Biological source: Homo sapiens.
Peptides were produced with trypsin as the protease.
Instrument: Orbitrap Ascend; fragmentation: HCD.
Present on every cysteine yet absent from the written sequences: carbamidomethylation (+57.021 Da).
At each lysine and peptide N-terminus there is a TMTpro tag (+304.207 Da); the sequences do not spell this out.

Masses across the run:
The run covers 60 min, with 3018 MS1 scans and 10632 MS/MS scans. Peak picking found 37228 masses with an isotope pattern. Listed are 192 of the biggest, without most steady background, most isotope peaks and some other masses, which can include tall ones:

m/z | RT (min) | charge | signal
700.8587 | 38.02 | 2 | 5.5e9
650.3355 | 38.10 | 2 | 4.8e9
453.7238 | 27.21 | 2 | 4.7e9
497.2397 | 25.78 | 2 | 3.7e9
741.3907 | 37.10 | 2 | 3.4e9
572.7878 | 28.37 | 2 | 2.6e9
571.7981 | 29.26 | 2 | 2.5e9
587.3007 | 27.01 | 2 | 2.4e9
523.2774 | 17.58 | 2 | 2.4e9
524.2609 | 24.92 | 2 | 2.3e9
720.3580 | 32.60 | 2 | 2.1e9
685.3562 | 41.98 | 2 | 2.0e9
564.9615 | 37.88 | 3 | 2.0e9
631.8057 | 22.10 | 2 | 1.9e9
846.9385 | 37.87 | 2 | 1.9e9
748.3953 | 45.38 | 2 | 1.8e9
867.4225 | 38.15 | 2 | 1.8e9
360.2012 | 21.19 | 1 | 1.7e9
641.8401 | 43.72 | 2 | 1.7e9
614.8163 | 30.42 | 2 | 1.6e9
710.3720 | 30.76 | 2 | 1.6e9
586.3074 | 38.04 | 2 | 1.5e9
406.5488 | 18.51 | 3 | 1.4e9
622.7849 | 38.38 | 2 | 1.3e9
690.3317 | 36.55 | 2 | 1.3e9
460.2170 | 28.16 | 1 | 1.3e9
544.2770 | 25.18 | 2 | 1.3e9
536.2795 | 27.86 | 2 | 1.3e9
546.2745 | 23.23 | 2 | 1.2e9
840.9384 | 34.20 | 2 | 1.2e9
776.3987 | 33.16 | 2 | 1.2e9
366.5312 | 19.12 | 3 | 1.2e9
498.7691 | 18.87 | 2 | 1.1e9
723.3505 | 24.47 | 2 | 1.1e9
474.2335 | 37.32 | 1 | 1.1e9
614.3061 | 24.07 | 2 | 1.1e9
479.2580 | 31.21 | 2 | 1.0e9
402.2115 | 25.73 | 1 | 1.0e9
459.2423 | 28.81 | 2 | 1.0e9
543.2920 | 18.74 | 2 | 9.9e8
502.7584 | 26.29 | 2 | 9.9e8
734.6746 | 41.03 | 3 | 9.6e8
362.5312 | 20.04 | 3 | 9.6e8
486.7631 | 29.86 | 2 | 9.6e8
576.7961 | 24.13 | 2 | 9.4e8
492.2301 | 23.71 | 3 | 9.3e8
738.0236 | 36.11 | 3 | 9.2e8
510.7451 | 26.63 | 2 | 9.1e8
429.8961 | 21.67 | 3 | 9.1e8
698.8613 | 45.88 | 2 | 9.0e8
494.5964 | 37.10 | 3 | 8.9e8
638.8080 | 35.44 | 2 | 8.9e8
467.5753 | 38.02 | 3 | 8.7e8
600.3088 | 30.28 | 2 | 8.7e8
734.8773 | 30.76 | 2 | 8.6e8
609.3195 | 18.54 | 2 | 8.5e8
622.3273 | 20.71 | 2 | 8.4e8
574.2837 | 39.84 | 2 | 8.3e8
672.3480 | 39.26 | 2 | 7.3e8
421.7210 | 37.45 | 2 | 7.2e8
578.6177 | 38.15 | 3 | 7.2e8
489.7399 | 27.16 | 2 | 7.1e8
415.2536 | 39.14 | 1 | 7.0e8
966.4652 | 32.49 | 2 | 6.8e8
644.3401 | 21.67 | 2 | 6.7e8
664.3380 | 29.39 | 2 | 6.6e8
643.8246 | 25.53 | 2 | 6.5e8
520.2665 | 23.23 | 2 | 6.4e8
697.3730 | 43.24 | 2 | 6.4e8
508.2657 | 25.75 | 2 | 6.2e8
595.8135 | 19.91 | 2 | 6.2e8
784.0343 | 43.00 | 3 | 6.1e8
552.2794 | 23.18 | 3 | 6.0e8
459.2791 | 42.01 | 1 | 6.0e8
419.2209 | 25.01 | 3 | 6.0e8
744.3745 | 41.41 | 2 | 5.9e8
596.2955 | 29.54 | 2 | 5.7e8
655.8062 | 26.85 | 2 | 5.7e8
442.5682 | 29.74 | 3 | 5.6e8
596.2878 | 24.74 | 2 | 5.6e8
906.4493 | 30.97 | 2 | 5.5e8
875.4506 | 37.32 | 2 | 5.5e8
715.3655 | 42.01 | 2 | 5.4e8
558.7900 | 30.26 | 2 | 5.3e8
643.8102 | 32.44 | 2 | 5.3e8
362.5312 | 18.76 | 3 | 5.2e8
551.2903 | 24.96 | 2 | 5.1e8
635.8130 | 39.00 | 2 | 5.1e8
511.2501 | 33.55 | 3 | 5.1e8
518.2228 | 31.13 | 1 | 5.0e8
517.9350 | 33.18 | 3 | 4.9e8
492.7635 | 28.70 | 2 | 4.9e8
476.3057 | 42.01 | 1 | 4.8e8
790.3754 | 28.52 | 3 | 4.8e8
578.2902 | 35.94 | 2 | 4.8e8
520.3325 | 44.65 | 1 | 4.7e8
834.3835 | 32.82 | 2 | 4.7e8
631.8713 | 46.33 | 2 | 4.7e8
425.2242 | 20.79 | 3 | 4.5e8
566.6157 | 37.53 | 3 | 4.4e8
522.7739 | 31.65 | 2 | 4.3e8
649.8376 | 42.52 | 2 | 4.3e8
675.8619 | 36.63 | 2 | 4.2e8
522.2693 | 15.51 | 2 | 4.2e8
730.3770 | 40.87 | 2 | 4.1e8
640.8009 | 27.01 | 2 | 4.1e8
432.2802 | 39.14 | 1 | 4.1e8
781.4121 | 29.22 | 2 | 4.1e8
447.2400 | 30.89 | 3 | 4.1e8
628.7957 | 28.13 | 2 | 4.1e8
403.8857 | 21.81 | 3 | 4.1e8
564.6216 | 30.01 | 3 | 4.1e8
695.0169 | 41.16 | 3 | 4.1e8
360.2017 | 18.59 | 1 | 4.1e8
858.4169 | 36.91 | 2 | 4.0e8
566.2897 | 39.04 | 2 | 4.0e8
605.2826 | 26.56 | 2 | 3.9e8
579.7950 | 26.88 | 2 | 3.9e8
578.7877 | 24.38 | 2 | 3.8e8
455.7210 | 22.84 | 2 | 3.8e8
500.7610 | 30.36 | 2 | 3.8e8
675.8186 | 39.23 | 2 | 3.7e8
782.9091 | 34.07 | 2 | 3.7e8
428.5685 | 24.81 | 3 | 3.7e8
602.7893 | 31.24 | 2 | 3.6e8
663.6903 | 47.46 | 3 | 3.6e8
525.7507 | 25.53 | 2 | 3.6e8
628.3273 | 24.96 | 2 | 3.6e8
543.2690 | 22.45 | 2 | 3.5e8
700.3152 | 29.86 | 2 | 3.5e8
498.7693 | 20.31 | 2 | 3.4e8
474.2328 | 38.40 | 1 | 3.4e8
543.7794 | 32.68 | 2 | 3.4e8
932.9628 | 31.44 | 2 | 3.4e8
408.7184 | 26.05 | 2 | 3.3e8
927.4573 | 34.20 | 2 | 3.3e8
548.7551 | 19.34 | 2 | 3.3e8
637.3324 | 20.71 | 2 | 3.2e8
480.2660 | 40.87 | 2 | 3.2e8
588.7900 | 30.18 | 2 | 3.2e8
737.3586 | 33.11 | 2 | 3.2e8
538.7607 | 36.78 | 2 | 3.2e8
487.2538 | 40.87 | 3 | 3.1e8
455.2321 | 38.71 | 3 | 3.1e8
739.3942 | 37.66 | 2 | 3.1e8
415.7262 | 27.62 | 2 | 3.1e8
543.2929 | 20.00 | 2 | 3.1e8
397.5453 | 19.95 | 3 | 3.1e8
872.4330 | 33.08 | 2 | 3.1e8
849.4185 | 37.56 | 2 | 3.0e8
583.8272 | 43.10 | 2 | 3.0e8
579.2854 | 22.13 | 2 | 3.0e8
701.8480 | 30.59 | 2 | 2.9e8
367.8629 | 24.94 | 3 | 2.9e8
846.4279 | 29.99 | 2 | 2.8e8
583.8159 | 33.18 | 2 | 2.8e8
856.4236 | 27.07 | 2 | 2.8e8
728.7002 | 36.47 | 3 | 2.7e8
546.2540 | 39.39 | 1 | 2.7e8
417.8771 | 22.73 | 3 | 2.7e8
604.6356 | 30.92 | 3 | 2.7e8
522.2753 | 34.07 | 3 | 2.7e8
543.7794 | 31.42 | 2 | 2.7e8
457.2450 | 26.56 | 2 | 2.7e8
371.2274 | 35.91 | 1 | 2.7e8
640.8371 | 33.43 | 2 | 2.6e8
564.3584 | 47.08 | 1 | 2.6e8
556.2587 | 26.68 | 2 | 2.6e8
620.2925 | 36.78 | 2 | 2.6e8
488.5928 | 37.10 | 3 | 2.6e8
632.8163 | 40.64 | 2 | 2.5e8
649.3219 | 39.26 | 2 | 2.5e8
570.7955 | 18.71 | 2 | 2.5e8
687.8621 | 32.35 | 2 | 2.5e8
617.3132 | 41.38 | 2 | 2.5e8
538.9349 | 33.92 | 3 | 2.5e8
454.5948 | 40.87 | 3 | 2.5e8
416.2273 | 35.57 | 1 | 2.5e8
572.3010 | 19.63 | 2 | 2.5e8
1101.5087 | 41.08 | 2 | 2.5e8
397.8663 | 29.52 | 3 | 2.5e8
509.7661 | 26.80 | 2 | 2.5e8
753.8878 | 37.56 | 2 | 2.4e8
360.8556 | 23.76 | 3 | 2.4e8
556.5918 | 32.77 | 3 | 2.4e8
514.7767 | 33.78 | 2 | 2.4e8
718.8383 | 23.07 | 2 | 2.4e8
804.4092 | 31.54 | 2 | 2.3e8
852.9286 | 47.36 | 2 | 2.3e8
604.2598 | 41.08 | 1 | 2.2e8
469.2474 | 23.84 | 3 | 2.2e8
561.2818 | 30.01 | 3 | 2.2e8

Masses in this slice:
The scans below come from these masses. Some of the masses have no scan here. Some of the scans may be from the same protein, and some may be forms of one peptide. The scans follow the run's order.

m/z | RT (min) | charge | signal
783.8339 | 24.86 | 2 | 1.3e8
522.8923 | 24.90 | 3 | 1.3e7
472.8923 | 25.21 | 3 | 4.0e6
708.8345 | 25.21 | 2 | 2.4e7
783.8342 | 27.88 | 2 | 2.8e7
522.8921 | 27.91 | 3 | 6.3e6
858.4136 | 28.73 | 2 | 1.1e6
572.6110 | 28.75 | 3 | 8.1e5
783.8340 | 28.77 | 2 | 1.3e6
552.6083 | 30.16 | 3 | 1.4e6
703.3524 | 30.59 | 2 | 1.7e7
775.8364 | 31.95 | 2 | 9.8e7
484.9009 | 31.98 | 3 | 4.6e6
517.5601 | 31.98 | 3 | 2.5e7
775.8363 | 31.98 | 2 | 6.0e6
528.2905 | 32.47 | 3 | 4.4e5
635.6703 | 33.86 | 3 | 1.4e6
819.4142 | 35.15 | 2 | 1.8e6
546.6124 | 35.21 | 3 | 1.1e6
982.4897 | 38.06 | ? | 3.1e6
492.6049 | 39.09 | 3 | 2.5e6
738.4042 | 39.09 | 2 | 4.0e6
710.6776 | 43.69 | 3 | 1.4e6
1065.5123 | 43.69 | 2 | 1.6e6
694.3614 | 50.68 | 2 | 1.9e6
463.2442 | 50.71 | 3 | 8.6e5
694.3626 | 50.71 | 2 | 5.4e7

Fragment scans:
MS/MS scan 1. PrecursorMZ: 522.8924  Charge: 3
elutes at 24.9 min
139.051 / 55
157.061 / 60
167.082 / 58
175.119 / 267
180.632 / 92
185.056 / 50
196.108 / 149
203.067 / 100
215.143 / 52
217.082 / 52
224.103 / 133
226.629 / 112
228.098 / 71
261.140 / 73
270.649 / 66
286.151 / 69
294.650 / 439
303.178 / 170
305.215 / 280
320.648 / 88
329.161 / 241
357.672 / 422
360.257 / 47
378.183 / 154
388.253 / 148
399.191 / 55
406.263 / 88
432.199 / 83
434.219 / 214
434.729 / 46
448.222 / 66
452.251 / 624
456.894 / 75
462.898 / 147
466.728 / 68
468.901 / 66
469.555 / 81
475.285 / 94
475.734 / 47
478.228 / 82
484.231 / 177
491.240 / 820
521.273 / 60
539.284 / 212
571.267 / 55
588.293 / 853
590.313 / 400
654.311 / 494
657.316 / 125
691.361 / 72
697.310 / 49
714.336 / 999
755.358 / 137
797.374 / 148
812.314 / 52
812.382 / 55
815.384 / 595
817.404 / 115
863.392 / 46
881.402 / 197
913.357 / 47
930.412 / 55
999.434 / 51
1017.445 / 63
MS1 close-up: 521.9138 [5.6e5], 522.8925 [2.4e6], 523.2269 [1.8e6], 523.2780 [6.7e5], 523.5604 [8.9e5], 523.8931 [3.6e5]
Peptide call: M[+15.9949]SDTGS[+79.9663]PGMQR
ID confidence: 99%
Other possibilities: nothing close
Interpreted peaks: y1 (175.119), int. SD-H2O (185.056), int. SD (203.067), int. DT (217.082), y2-NH3 (286.151), y5^2 (294.650), y2 (303.178), cleaved tag (305.215), y6-H3PO4^2 (329.161), y7-H3PO4^2 (357.672), y3 (434.219), b1 (452.251), b2-CH4SO (475.285), y4 (491.240), b2-H2O (521.273), b2 (539.284), y5-NH3 (571.267), y5 (588.293), b3-CH4SO (590.313), b3 (654.311), y6-H3PO4 (657.316), b4-CH4SO (691.361), y7-H3PO4 (714.336), b4 (755.358), y7 (812.314), b5 (812.382), y8-H3PO4 (815.384), b6-H3PO4 (881.402), y8 (913.357), y9-H3PO4 (930.412), y10-H3PO4 (1017.445)

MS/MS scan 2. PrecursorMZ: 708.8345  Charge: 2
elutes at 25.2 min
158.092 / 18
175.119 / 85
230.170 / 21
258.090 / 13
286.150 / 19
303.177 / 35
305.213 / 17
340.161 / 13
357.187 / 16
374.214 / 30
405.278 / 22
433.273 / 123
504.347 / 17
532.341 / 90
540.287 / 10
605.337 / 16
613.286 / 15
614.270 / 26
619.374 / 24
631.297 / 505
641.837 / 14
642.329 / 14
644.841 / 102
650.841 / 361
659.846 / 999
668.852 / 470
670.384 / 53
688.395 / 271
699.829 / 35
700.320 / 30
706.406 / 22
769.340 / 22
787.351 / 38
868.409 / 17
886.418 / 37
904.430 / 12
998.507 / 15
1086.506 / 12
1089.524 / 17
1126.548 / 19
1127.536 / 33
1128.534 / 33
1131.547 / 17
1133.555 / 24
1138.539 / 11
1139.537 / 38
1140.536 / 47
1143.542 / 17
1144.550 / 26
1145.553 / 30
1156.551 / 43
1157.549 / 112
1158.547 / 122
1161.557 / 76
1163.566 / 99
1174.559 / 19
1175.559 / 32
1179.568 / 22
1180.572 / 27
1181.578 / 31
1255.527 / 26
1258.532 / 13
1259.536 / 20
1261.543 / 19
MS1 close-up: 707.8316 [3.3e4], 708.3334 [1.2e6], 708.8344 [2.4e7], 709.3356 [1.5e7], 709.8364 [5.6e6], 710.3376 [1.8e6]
Peptide call: QVSS[+79.9663]PCAQR
ID confidence: 99%
Other possibilities: nothing close
Interpreted peaks: y1-NH3 (158.092), y1 (175.119), int. PC (258.090), y2-NH3 (286.150), y2 (303.177), cleaved tag (305.213), y3-NH3 (357.187), y3 (374.214), a1 (405.278), b1 (433.273), a2 (504.347), b2 (532.341), y5-NH3 (614.270), b3 (619.374), y5 (631.297), parent-H3PO4^2 (659.846), b4-H3PO4 (688.395), parent-H2O^2 (699.829), parent-NH3^2 (700.320), b4-NH3 (769.340), y7-H3PO4 (787.351), y8-H3PO4 (886.418)

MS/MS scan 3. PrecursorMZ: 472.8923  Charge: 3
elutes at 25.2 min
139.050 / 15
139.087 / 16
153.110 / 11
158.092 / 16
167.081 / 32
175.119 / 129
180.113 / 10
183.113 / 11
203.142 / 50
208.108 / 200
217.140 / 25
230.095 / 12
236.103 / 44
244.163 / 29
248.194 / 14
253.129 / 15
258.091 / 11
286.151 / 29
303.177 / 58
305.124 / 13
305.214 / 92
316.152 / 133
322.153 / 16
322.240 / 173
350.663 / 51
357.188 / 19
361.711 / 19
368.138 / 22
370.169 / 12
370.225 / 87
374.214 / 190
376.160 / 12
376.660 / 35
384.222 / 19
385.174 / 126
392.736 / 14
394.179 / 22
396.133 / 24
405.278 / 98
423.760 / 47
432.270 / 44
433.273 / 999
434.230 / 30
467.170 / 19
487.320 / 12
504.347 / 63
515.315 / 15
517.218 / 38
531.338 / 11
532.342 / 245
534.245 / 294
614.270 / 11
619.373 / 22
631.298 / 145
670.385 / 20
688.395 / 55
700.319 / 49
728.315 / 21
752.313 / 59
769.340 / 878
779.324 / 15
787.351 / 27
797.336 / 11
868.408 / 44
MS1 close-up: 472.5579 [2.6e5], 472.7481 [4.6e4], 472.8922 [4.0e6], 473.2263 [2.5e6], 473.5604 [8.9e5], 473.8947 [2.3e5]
The same neutral mass as scan 2, at another charge and at about the same time. Shared peaks include scan 2's b1, b2, b3, y1, y2, y3 and y5.
Peptide call: QVSS[+79.9663]PCAQR
ID confidence: 99%
Other possibilities: nothing close
Interpreted peaks: y1-NH3 (158.092), y1 (175.119), int. PC-CO (230.095), int. PC (258.091), y2-NH3 (286.151), y2 (303.177), cleaved tag (305.214), y5^2 (316.152), y6-H3PO4^2 (350.663), y3-NH3 (357.188), y3 (374.214), y7-H3PO4^2 (394.179), a1 (405.278), b1 (433.273), a2 (504.347), b2-NH3 (515.315), y4-NH3 (517.218), b2 (532.342), y4 (534.245), y5-NH3 (614.270), b3 (619.373), y5 (631.298), b4-H3PO4 (688.395), y6-H3PO4 (700.319), b4-NH3 (769.340), y7-H3PO4 (787.351)

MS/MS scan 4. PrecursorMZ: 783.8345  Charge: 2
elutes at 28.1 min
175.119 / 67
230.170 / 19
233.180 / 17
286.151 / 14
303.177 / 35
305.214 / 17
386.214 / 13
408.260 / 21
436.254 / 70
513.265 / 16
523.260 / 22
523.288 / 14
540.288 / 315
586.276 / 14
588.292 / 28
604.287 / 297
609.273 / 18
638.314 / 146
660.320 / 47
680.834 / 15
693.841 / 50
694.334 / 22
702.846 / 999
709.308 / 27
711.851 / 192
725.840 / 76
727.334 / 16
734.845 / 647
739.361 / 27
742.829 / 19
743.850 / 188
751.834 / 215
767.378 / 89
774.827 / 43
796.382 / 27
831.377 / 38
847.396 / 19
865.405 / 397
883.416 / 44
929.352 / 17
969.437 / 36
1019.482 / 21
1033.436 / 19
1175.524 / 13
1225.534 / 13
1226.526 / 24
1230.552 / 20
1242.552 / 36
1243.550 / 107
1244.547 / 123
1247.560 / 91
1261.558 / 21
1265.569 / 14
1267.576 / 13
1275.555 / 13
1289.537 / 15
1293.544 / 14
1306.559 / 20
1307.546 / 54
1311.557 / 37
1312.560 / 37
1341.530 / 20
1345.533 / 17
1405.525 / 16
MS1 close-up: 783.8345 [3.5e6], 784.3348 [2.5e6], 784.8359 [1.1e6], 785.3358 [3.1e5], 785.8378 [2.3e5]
Peptide call: MSDTGS[+79.9663]PGM[+15.9949]QR
ID confidence: 99%
Other possibilities: nothing close
Interpreted peaks: y1 (175.119), y2-NH3 (286.151), y2 (303.177), cleaved tag (305.214), y3-CH4SO (386.214), a1 (408.260), b1 (436.254), b2 (523.288), y5-CH4SO (540.288), y5 (604.287), b3 (638.314), parent-H3PO4^2 (734.845), b4 (739.361), parent-CH4SO^2 (751.834), parent-H2O^2 (774.827), b5 (796.382), y8-H3PO4 (831.377), b6-H3PO4 (865.405), y8 (929.352), b8-H3PO4 (1019.482), y10-H3PO4 (1033.436)

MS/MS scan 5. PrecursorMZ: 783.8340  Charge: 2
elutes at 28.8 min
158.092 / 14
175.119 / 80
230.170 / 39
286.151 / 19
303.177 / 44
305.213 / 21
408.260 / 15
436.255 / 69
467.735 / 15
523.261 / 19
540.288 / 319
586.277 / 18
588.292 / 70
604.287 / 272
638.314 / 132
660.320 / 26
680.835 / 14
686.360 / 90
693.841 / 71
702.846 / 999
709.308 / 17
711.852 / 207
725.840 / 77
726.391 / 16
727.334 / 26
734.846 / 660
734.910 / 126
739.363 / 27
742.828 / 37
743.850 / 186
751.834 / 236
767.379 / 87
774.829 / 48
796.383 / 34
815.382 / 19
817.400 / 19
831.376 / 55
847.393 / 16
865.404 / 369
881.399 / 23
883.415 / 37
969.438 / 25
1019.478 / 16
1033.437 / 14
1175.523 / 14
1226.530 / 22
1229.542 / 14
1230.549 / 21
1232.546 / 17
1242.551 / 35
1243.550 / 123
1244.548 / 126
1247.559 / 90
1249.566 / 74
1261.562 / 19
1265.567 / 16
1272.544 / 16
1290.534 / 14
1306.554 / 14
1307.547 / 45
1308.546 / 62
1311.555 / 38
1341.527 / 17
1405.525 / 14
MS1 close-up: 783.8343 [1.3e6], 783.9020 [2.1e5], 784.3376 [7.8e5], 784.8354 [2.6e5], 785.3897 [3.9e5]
Same precursor as scan 4. Shared peaks include scan 4's b1, b3, b4, b5, y1, y2 and y5.
Peptide call: MSDTGS[+79.9663]PGM[+15.9949]QR
ID confidence: 99%
Other possibilities: nothing close
Interpreted peaks: y1-NH3 (158.092), y1 (175.119), y2-NH3 (286.151), y2 (303.177), cleaved tag (305.213), a1 (408.260), b1 (436.255), y5-CH4SO (540.288), y5 (604.287), b3 (638.314), parent-H3PO4^2 (734.846), b4 (739.363), parent-CH4SO^2 (751.834), parent-H2O^2 (774.829), b5 (796.383), y8-H3PO4 (831.376), b6-H3PO4 (865.404), b8-H3PO4 (1019.478), y10-H3PO4 (1033.437)

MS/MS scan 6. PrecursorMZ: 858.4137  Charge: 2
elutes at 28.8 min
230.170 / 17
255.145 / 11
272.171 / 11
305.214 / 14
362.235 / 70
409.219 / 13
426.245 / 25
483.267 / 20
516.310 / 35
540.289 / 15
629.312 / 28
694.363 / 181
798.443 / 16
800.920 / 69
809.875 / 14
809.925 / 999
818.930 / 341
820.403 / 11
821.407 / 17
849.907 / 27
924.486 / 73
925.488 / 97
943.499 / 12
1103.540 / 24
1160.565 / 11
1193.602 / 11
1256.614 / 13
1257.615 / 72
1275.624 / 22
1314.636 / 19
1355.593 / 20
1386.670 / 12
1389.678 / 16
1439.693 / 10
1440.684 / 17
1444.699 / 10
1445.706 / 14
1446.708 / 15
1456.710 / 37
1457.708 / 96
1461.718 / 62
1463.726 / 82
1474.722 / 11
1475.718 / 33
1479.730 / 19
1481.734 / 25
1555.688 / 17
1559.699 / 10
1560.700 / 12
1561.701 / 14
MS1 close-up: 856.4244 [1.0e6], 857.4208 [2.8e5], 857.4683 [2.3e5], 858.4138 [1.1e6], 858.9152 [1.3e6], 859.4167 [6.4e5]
Peptide call: GPGPGQGS[+79.9663]PGGGPGPR
ID confidence: 99%
Other possibilities: nothing close
Interpreted peaks: y2-NH3 (255.145), y2 (272.171), cleaved tag (305.214), b1 (362.235), y4-NH3 (409.219), y4 (426.245), y5 (483.267), b3 (516.310), y6 (540.289), y8 (694.363), b6 (798.443), y10-H3PO4 (820.403), b8-H3PO4 (924.486), y15-H3PO4 (1256.614)

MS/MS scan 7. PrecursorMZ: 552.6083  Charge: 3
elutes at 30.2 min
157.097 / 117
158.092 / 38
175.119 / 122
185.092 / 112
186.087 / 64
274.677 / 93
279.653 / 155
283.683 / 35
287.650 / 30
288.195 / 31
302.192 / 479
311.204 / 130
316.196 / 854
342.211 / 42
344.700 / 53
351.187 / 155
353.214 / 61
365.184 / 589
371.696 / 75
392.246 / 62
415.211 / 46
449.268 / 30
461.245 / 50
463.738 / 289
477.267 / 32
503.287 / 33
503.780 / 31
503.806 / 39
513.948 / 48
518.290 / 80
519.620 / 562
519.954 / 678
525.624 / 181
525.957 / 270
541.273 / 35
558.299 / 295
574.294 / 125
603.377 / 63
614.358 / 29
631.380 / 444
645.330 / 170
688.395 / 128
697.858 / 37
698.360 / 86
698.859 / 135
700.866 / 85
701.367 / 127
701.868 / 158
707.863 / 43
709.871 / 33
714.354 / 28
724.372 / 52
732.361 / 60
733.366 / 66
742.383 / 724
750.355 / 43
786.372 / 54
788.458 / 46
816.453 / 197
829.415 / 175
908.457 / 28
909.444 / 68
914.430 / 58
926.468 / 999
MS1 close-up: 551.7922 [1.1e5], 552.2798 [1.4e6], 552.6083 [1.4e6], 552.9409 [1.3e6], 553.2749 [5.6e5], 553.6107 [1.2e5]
Peptide call: SGS[+79.9663]LGQPSPSAQR
ID confidence: 99%
Other possibilities: nothing close
Interpreted peaks: y1-NH3 (158.092), y1 (175.119), y5^2 (279.653), y7^2 (371.696), b1 (392.246), b2 (449.268), y4 (461.245), b3-H3PO4 (518.290), y5-NH3 (541.273), y5 (558.299), y6 (645.330), b5-H3PO4 (688.395), y7-H2O (724.372), y7 (742.383), b5 (786.372), b6-H3PO4 (816.453), b6 (914.430)

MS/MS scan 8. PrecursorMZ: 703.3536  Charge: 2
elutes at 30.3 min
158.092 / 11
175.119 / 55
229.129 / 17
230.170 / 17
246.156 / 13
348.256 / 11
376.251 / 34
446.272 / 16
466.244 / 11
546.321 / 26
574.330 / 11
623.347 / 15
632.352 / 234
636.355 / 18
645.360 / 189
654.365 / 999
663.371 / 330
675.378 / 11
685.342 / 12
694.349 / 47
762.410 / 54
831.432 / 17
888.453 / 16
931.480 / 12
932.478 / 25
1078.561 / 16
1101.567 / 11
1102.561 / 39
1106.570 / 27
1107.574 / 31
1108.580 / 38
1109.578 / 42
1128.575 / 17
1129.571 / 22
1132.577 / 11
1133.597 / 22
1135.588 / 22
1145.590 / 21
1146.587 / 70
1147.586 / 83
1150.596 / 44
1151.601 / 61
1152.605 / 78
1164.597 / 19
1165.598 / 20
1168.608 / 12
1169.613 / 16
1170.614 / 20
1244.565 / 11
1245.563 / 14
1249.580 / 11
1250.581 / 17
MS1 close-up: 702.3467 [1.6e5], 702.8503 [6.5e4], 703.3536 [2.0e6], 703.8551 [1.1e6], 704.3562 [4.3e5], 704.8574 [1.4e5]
Peptide call: ATS[+79.9663]STQSLAR
ID confidence: 85%
Other possibilities: AT[+79.9663]SSTQSLAR - 10%
Interpreted peaks (best match): y1-NH3 (158.092), y1 (175.119), y2-NH3 (229.129), y2 (246.156), a1 (348.256), b1 (376.251), y4 (446.272), b3-H3PO4 (546.321), y5 (574.330), parent-H3PO4^2 (654.365), y6 (675.378), parent-H2O^2 (694.349), y7 (762.410), y8-H3PO4 (831.432), y9-H3PO4 (932.478)

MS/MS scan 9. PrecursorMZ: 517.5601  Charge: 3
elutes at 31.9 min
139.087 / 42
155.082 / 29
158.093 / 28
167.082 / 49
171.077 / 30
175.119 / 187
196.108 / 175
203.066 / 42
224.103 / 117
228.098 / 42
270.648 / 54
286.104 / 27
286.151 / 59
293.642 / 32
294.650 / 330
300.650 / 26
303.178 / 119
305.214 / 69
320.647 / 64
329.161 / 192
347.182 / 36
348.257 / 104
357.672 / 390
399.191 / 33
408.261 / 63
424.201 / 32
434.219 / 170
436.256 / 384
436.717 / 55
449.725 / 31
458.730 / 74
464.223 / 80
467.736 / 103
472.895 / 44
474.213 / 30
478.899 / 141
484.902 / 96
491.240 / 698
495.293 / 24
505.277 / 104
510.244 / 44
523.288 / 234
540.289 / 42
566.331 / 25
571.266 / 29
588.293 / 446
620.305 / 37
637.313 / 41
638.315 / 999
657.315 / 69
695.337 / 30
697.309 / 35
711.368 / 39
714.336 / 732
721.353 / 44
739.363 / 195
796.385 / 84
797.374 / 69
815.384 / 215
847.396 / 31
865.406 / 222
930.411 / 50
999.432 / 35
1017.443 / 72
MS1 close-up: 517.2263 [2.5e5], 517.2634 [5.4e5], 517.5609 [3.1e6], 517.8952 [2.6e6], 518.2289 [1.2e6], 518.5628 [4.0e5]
Against scan 5, this peptide measures about 15.99 Da lighter. Recurring here: that scan's b1, b3, b4, b5, y1 and y2. Shifted by that mass: scan 5's y5 to 588.293.
Peptide call: MSDTGS[+79.9663]PGMQR
ID confidence: 99%
Other possibilities: nothing close
Interpreted peaks: int. PG (155.082), y1-NH3 (158.093), y1 (175.119), int. SD (203.066), y2-NH3 (286.151), y5^2 (294.650), y2 (303.178), cleaved tag (305.214), y6-H3PO4^2 (329.161), y7-H3PO4^2 (357.672), a1 (408.261), y3 (434.219), b1 (436.256), y4-NH3 (474.213), parent-H3PO4^3 (484.902), y4 (491.240), a2 (495.293), b2-H2O (505.277), b2 (523.288), y5-NH3 (571.266), y5 (588.293), b3-H2O (620.305), b3 (638.315), y6-H3PO4 (657.315), a4 (711.368), y7-H3PO4 (714.336), b4-H2O (721.353), b4 (739.363), b5 (796.385), y8-H3PO4 (815.384), b6-H3PO4 (865.406), y9-H3PO4 (930.411), y10-H3PO4 (1017.443)

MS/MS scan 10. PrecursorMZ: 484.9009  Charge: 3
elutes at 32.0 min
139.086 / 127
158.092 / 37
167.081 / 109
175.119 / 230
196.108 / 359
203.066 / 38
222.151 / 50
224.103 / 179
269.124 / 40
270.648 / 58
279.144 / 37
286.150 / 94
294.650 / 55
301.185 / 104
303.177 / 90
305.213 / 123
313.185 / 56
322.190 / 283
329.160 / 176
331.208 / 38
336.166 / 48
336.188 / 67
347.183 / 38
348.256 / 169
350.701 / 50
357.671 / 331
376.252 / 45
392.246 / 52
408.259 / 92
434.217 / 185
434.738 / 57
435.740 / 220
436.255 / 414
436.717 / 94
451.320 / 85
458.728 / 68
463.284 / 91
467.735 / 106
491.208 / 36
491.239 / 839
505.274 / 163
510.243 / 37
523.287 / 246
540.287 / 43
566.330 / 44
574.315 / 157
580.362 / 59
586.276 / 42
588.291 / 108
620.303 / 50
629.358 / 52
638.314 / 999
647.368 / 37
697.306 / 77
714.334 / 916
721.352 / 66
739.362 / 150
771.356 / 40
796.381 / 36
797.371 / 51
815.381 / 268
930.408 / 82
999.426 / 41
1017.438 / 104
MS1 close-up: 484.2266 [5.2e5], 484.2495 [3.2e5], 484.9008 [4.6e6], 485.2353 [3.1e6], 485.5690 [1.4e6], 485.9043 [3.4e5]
Against scan 9, the neutral mass is about 97.98 Da lighter. Shared peaks include scan 9's b4, b5, y1, y2, y3, y4, y5 and y5^2.
Peptide call: MSDTGS[-18.0106]PGMQR
ID confidence: 90%
Other possibilities: nothing close
Interpreted peaks: int. S[-18.0106]P-CO (139.086), y1-NH3 (158.092), int. S[-18.0106]P (167.081), y1 (175.119), int. SD (203.066), int. GS[-18.0106]P (224.103), y2-NH3 (286.150), y5^2 (294.650), y2 (303.177), cleaved tag (305.213), y6^2 (329.160), y7^2 (357.671), a1 (408.259), y3 (434.217), b1 (436.255), y4 (491.239), b2-H2O (505.274), b2 (523.287), y5 (588.291), b3-H2O (620.303), b3 (638.314), y7-NH3 (697.306), y7 (714.334), b4-H2O (721.352), b4 (739.362), b5 (796.381), y8-H2O (797.371), y8 (815.381), y9 (930.408), y10-H2O (999.426), y10 (1017.438)

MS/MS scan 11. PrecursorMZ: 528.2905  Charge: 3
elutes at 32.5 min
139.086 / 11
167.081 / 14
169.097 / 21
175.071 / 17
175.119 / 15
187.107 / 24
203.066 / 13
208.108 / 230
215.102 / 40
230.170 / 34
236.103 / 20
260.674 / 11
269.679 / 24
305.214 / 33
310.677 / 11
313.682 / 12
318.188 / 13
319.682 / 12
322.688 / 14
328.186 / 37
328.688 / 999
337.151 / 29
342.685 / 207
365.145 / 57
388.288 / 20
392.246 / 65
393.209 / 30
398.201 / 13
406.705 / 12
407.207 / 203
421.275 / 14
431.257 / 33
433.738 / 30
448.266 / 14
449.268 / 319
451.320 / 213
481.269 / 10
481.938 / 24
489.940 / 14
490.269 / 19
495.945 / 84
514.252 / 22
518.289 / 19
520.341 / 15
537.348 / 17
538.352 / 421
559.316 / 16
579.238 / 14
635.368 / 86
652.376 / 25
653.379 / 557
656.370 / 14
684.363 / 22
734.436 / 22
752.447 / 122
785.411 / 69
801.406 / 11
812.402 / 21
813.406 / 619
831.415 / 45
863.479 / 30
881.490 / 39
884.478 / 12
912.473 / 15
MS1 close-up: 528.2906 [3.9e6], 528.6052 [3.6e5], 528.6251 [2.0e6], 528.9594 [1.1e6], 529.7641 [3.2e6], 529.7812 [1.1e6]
Peptide call: SRSS[+79.9663]SRSK
ID confidence: 20%
Other possibilities: SRSSS[+79.9663]RSK - 15%; SRSSSRS[+79.9663]K - 5%; anything else - 60%
Interpreted peaks (best match): y2-H2O^2 (260.674), y2^2 (269.679), cleaved tag (305.214), b1 (392.246), y1 (451.320), b6-H2O^2 (514.252), y2-H2O (520.341), y2 (538.352)

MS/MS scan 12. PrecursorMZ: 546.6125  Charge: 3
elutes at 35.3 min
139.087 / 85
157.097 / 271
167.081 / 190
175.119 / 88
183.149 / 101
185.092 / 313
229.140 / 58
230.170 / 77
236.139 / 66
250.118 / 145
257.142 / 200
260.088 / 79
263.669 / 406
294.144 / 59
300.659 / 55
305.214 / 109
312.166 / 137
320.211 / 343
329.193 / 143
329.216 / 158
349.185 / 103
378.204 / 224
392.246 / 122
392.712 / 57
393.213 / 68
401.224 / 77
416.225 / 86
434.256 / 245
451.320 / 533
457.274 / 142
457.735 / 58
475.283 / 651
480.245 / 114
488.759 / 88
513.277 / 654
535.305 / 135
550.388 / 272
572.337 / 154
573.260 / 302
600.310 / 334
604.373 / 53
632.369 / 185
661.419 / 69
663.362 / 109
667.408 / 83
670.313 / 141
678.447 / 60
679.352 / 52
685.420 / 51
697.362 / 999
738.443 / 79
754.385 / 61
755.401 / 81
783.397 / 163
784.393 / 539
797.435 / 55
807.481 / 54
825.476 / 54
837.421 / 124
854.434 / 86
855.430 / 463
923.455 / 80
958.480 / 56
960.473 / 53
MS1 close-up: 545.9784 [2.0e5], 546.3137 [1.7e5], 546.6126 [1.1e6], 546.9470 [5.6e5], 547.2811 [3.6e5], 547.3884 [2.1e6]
Peptide call: ST[+79.9663]PLASPSPSPGR
ID confidence: 98%
Other possibilities: nothing close
Interpreted peaks: int. SP-CO (157.097), int. SP-H2O (167.081), y1 (175.119), int. SP (185.092), y5^2 (257.142), y6^2 (300.659), cleaved tag (305.214), y3-NH3 (312.166), y3 (329.193), y7^2 (349.185), b1 (392.246), y4 (416.225), b2-H3PO4 (475.283), y5 (513.277), b3-H3PO4 (572.337), b2 (573.260), y6 (600.310), b3 (670.313), y7-H2O (679.352), b4-H3PO4 (685.420), y7 (697.362), a4 (755.401), b4 (783.397), y8 (784.393), y9-H2O (837.421), b5 (854.434), y9 (855.430), b6-H2O (923.455)

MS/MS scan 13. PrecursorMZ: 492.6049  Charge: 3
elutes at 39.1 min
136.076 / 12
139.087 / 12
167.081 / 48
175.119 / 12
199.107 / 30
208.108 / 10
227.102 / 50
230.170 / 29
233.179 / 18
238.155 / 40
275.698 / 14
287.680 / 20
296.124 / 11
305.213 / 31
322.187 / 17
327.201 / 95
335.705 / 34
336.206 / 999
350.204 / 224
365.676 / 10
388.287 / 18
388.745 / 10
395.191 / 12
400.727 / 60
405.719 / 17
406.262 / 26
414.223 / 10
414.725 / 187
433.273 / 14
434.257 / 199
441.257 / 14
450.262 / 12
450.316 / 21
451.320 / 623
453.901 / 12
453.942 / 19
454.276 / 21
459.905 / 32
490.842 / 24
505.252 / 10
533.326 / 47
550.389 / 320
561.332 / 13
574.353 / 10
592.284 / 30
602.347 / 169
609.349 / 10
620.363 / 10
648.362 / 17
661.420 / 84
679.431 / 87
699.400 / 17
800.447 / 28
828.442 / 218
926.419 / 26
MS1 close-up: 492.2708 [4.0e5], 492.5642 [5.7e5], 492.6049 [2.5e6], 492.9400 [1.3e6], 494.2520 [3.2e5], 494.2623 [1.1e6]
Peptide call: VT[+79.9663]DPEVK
ID confidence: 98%
Other possibilities: nothing close
Interpreted peaks: y2^2 (275.698), cleaved tag (305.213), y4^2 (388.745), y1 (451.320), y2 (550.389), b3-H3PO4 (602.347), y3-H2O (661.420), y3 (679.431), b4-H3PO4 (699.400), b5-H3PO4 (828.442), b5 (926.419)

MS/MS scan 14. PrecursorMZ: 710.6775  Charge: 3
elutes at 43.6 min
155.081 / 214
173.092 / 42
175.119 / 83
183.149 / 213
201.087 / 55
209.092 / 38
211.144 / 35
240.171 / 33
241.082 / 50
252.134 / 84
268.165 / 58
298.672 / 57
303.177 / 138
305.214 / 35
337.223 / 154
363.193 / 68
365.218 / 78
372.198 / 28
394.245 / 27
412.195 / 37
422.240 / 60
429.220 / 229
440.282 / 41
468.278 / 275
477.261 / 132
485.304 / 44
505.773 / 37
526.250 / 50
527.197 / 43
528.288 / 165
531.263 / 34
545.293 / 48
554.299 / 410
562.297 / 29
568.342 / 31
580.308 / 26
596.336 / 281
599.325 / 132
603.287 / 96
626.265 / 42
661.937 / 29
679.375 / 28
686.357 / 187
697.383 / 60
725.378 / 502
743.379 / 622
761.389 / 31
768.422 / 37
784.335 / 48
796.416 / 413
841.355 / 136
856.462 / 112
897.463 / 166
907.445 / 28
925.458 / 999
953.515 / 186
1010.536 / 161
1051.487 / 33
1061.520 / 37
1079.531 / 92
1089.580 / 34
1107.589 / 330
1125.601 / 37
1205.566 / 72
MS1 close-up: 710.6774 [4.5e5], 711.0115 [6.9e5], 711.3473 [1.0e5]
Peptide call: YQEAEPGPLGSAVGS[+79.9663]QR
ID confidence: 99%
Other possibilities: nothing close
Interpreted peaks: int. PG (155.081), int. EA-CO (173.092), y1 (175.119), int. PL-CO (183.149), int. EA (201.087), int. PL (211.144), int. PGP (252.134), int. GPL (268.165), y2 (303.177), cleaved tag (305.214), int. PGPL (365.218), y3-H3PO4 (372.198), int. PGPLG (422.240), y4-H3PO4 (429.220), a1 (440.282), b1 (468.278), y10-H3PO4^2 (477.261), y11-H3PO4^2 (505.773), y10^2 (526.250), y4 (527.197), y5-H3PO4 (528.288), y12-H3PO4^2 (554.299), a2 (568.342), b2 (596.336), y6-H3PO4 (599.325), y12^2 (603.287), y5 (626.265), y7-H3PO4 (686.357), a3 (697.383), b3 (725.378), y8-H3PO4 (743.379), a4 (768.422), y7 (784.335), b4 (796.416), y8 (841.355), y9-H3PO4 (856.462), a5 (897.463), b5-H2O (907.445), b5 (925.458), y10-H3PO4 (953.515), y11-H3PO4 (1010.536), y10 (1051.487), b7-H2O (1061.520), b7 (1079.531), y12-H3PO4 (1107.589), y12 (1205.566)

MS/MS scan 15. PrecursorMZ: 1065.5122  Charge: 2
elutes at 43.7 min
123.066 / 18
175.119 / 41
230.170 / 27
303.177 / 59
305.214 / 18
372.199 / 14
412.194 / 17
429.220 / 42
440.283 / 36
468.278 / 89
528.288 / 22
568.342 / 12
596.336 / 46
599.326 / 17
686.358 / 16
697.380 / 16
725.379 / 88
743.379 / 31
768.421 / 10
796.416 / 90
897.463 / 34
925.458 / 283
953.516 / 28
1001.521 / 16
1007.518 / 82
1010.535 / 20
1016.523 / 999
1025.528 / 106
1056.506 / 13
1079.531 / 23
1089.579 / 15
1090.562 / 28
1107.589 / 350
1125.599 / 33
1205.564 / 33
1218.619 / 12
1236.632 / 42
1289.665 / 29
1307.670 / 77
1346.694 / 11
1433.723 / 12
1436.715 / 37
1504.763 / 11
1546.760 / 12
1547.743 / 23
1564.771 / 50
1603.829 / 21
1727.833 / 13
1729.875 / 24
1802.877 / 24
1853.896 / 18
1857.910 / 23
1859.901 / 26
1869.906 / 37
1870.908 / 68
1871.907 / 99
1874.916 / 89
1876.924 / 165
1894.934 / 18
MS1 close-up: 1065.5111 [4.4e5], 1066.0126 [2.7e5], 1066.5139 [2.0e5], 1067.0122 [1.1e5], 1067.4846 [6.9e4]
Same neutral mass as scan 14, in a different charge state and at about the same time. Shared peaks include that scan's b2, b3, b4, b5, b7, y1, y2 and y12.
Peptide call: YQEAEPGPLGSAVGS[+79.9663]QR
ID confidence: 99%
Other possibilities: nothing close
Interpreted peaks: y1 (175.119), y2 (303.177), cleaved tag (305.214), y3-H3PO4 (372.199), y4-H3PO4 (429.220), a1 (440.283), b1 (468.278), y5-H3PO4 (528.288), a2 (568.342), b2 (596.336), y6-H3PO4 (599.326), y7-H3PO4 (686.358), a3 (697.380), b3 (725.379), y8-H3PO4 (743.379), a4 (768.421), b4 (796.416), a5 (897.463), b5 (925.458), y10-H3PO4 (953.516), y11-H3PO4 (1010.535), parent-H3PO4^2 (1016.523), parent-H2O^2 (1056.506), b7 (1079.531), y12-H3PO4 (1107.589), y12 (1205.564), y13-H3PO4 (1236.632), b9 (1289.665), y14-H3PO4 (1307.670), b10 (1346.694), b11 (1433.723), y15-H3PO4 (1436.715), b12 (1504.763), y16-H3PO4 (1564.771), b13 (1603.829), b15-H3PO4 (1729.875)

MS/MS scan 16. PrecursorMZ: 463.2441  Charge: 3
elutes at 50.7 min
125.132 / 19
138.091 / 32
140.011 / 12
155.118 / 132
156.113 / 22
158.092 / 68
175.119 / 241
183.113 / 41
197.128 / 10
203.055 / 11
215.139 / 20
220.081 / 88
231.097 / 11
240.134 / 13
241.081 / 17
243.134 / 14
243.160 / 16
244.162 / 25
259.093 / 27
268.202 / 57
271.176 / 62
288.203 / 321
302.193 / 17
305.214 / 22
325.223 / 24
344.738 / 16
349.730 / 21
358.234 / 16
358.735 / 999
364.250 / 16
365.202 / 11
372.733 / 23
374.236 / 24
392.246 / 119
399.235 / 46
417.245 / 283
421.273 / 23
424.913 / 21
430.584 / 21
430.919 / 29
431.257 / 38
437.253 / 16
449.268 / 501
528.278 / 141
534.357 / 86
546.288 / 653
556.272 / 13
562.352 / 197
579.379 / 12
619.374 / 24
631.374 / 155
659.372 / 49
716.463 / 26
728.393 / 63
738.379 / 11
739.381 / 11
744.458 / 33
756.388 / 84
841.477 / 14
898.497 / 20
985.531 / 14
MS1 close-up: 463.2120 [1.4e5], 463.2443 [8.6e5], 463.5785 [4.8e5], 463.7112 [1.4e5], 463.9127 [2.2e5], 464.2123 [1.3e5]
Peptide call: SGLS[+79.9663]LEELR
ID confidence: 99%
Other possibilities: nothing close
Interpreted peaks: y1-NH3 (158.092), y1 (175.119), int. LE-CO (215.139), int. EE-CO (231.097), int. EE-H2O (241.081), int. LE (243.134), int. EE (259.093), y2-NH3 (271.176), y2 (288.203), cleaved tag (305.214), a1 (364.250), b1 (392.246), y3-H2O (399.235), y3 (417.245), a2 (421.273), parent-H3PO4^3 (430.584), parent-H3PO4^3 13C (430.919), b2-H2O (431.257), b2 (449.268), y4-H2O (528.278), a3 (534.357), y4 (546.288), b3 (562.352), b4-H3PO4 (631.374), y5 (659.372), y6-H3PO4 (728.393), b5-H3PO4 (744.458), y7-H3PO4 (841.477), y8-H3PO4 (898.497)

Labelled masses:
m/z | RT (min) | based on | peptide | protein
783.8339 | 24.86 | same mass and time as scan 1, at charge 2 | M[+15.9949]SDTGS[+79.9663]PGMQR | KIF1B
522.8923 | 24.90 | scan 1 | M[+15.9949]SDTGS[+79.9663]PGMQR | KIF1B
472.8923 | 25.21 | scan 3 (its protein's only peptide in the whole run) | QVSS[+79.9663]PCAQR | SANBR (rests on one peptide)
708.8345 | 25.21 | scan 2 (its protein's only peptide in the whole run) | QVSS[+79.9663]PCAQR | SANBR (rests on one peptide)
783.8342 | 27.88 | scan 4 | MSDTGS[+79.9663]PGM[+15.9949]QR | KIF1B
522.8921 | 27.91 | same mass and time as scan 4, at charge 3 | MSDTGS[+79.9663]PGM[+15.9949]QR | KIF1B
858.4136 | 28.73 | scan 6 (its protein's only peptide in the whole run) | GPGPGQGS[+79.9663]PGGGPGPR | TRMT44 (rests on one peptide)
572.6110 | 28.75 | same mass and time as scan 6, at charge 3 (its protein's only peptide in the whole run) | GPGPGQGS[+79.9663]PGGGPGPR | TRMT44 (rests on one peptide)
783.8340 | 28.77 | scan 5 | MSDTGS[+79.9663]PGM[+15.9949]QR | KIF1B
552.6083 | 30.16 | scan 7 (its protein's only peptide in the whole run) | SGS[+79.9663]LGQPSPSAQR | TNS1 (rests on one peptide)
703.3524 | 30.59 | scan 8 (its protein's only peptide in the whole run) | ATS[+79.9663]STQSLAR (site uncertain) | NUMA1 (rests on one peptide)
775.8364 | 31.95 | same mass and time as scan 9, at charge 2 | MSDTGS[+79.9663]PGMQR | KIF1B
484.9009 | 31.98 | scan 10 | MSDTGS[-18.0106]PGMQR | KIF1B
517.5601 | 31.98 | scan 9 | MSDTGS[+79.9663]PGMQR | KIF1B
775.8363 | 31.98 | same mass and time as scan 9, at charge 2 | MSDTGS[+79.9663]PGMQR | KIF1B
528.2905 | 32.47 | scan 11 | SRSS[+79.9663]SRSK (only a guess) | ARGLU1, if the peptide is right
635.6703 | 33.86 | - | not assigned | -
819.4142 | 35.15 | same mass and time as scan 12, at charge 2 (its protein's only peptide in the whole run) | ST[+79.9663]PLASPSPSPGR | AHCTF1 (rests on one peptide)
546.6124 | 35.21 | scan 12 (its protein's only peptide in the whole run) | ST[+79.9663]PLASPSPSPGR | AHCTF1 (rests on one peptide)
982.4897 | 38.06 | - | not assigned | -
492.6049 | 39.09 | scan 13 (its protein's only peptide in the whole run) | VT[+79.9663]DPEVK | WNK3 (rests on one peptide)
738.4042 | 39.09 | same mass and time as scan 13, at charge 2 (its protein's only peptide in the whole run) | VT[+79.9663]DPEVK | WNK3 (rests on one peptide)
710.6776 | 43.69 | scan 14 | YQEAEPGPLGSAVGS[+79.9663]QR | ARVCF
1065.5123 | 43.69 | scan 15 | YQEAEPGPLGSAVGS[+79.9663]QR | ARVCF
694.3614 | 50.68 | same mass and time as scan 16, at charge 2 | SGLS[+79.9663]LEELR | KIF1B
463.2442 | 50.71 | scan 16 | SGLS[+79.9663]LEELR | KIF1B
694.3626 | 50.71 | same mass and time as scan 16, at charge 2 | SGLS[+79.9663]LEELR | KIF1B

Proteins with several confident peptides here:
- Scans 1, 4, 5, 9, 10 and 16: 2 peptides of Kinesin-like protein KIF1B (KIF1B, O60333). These scans cover residues 1054-1062 and 1449-1459 of its 1816 residues.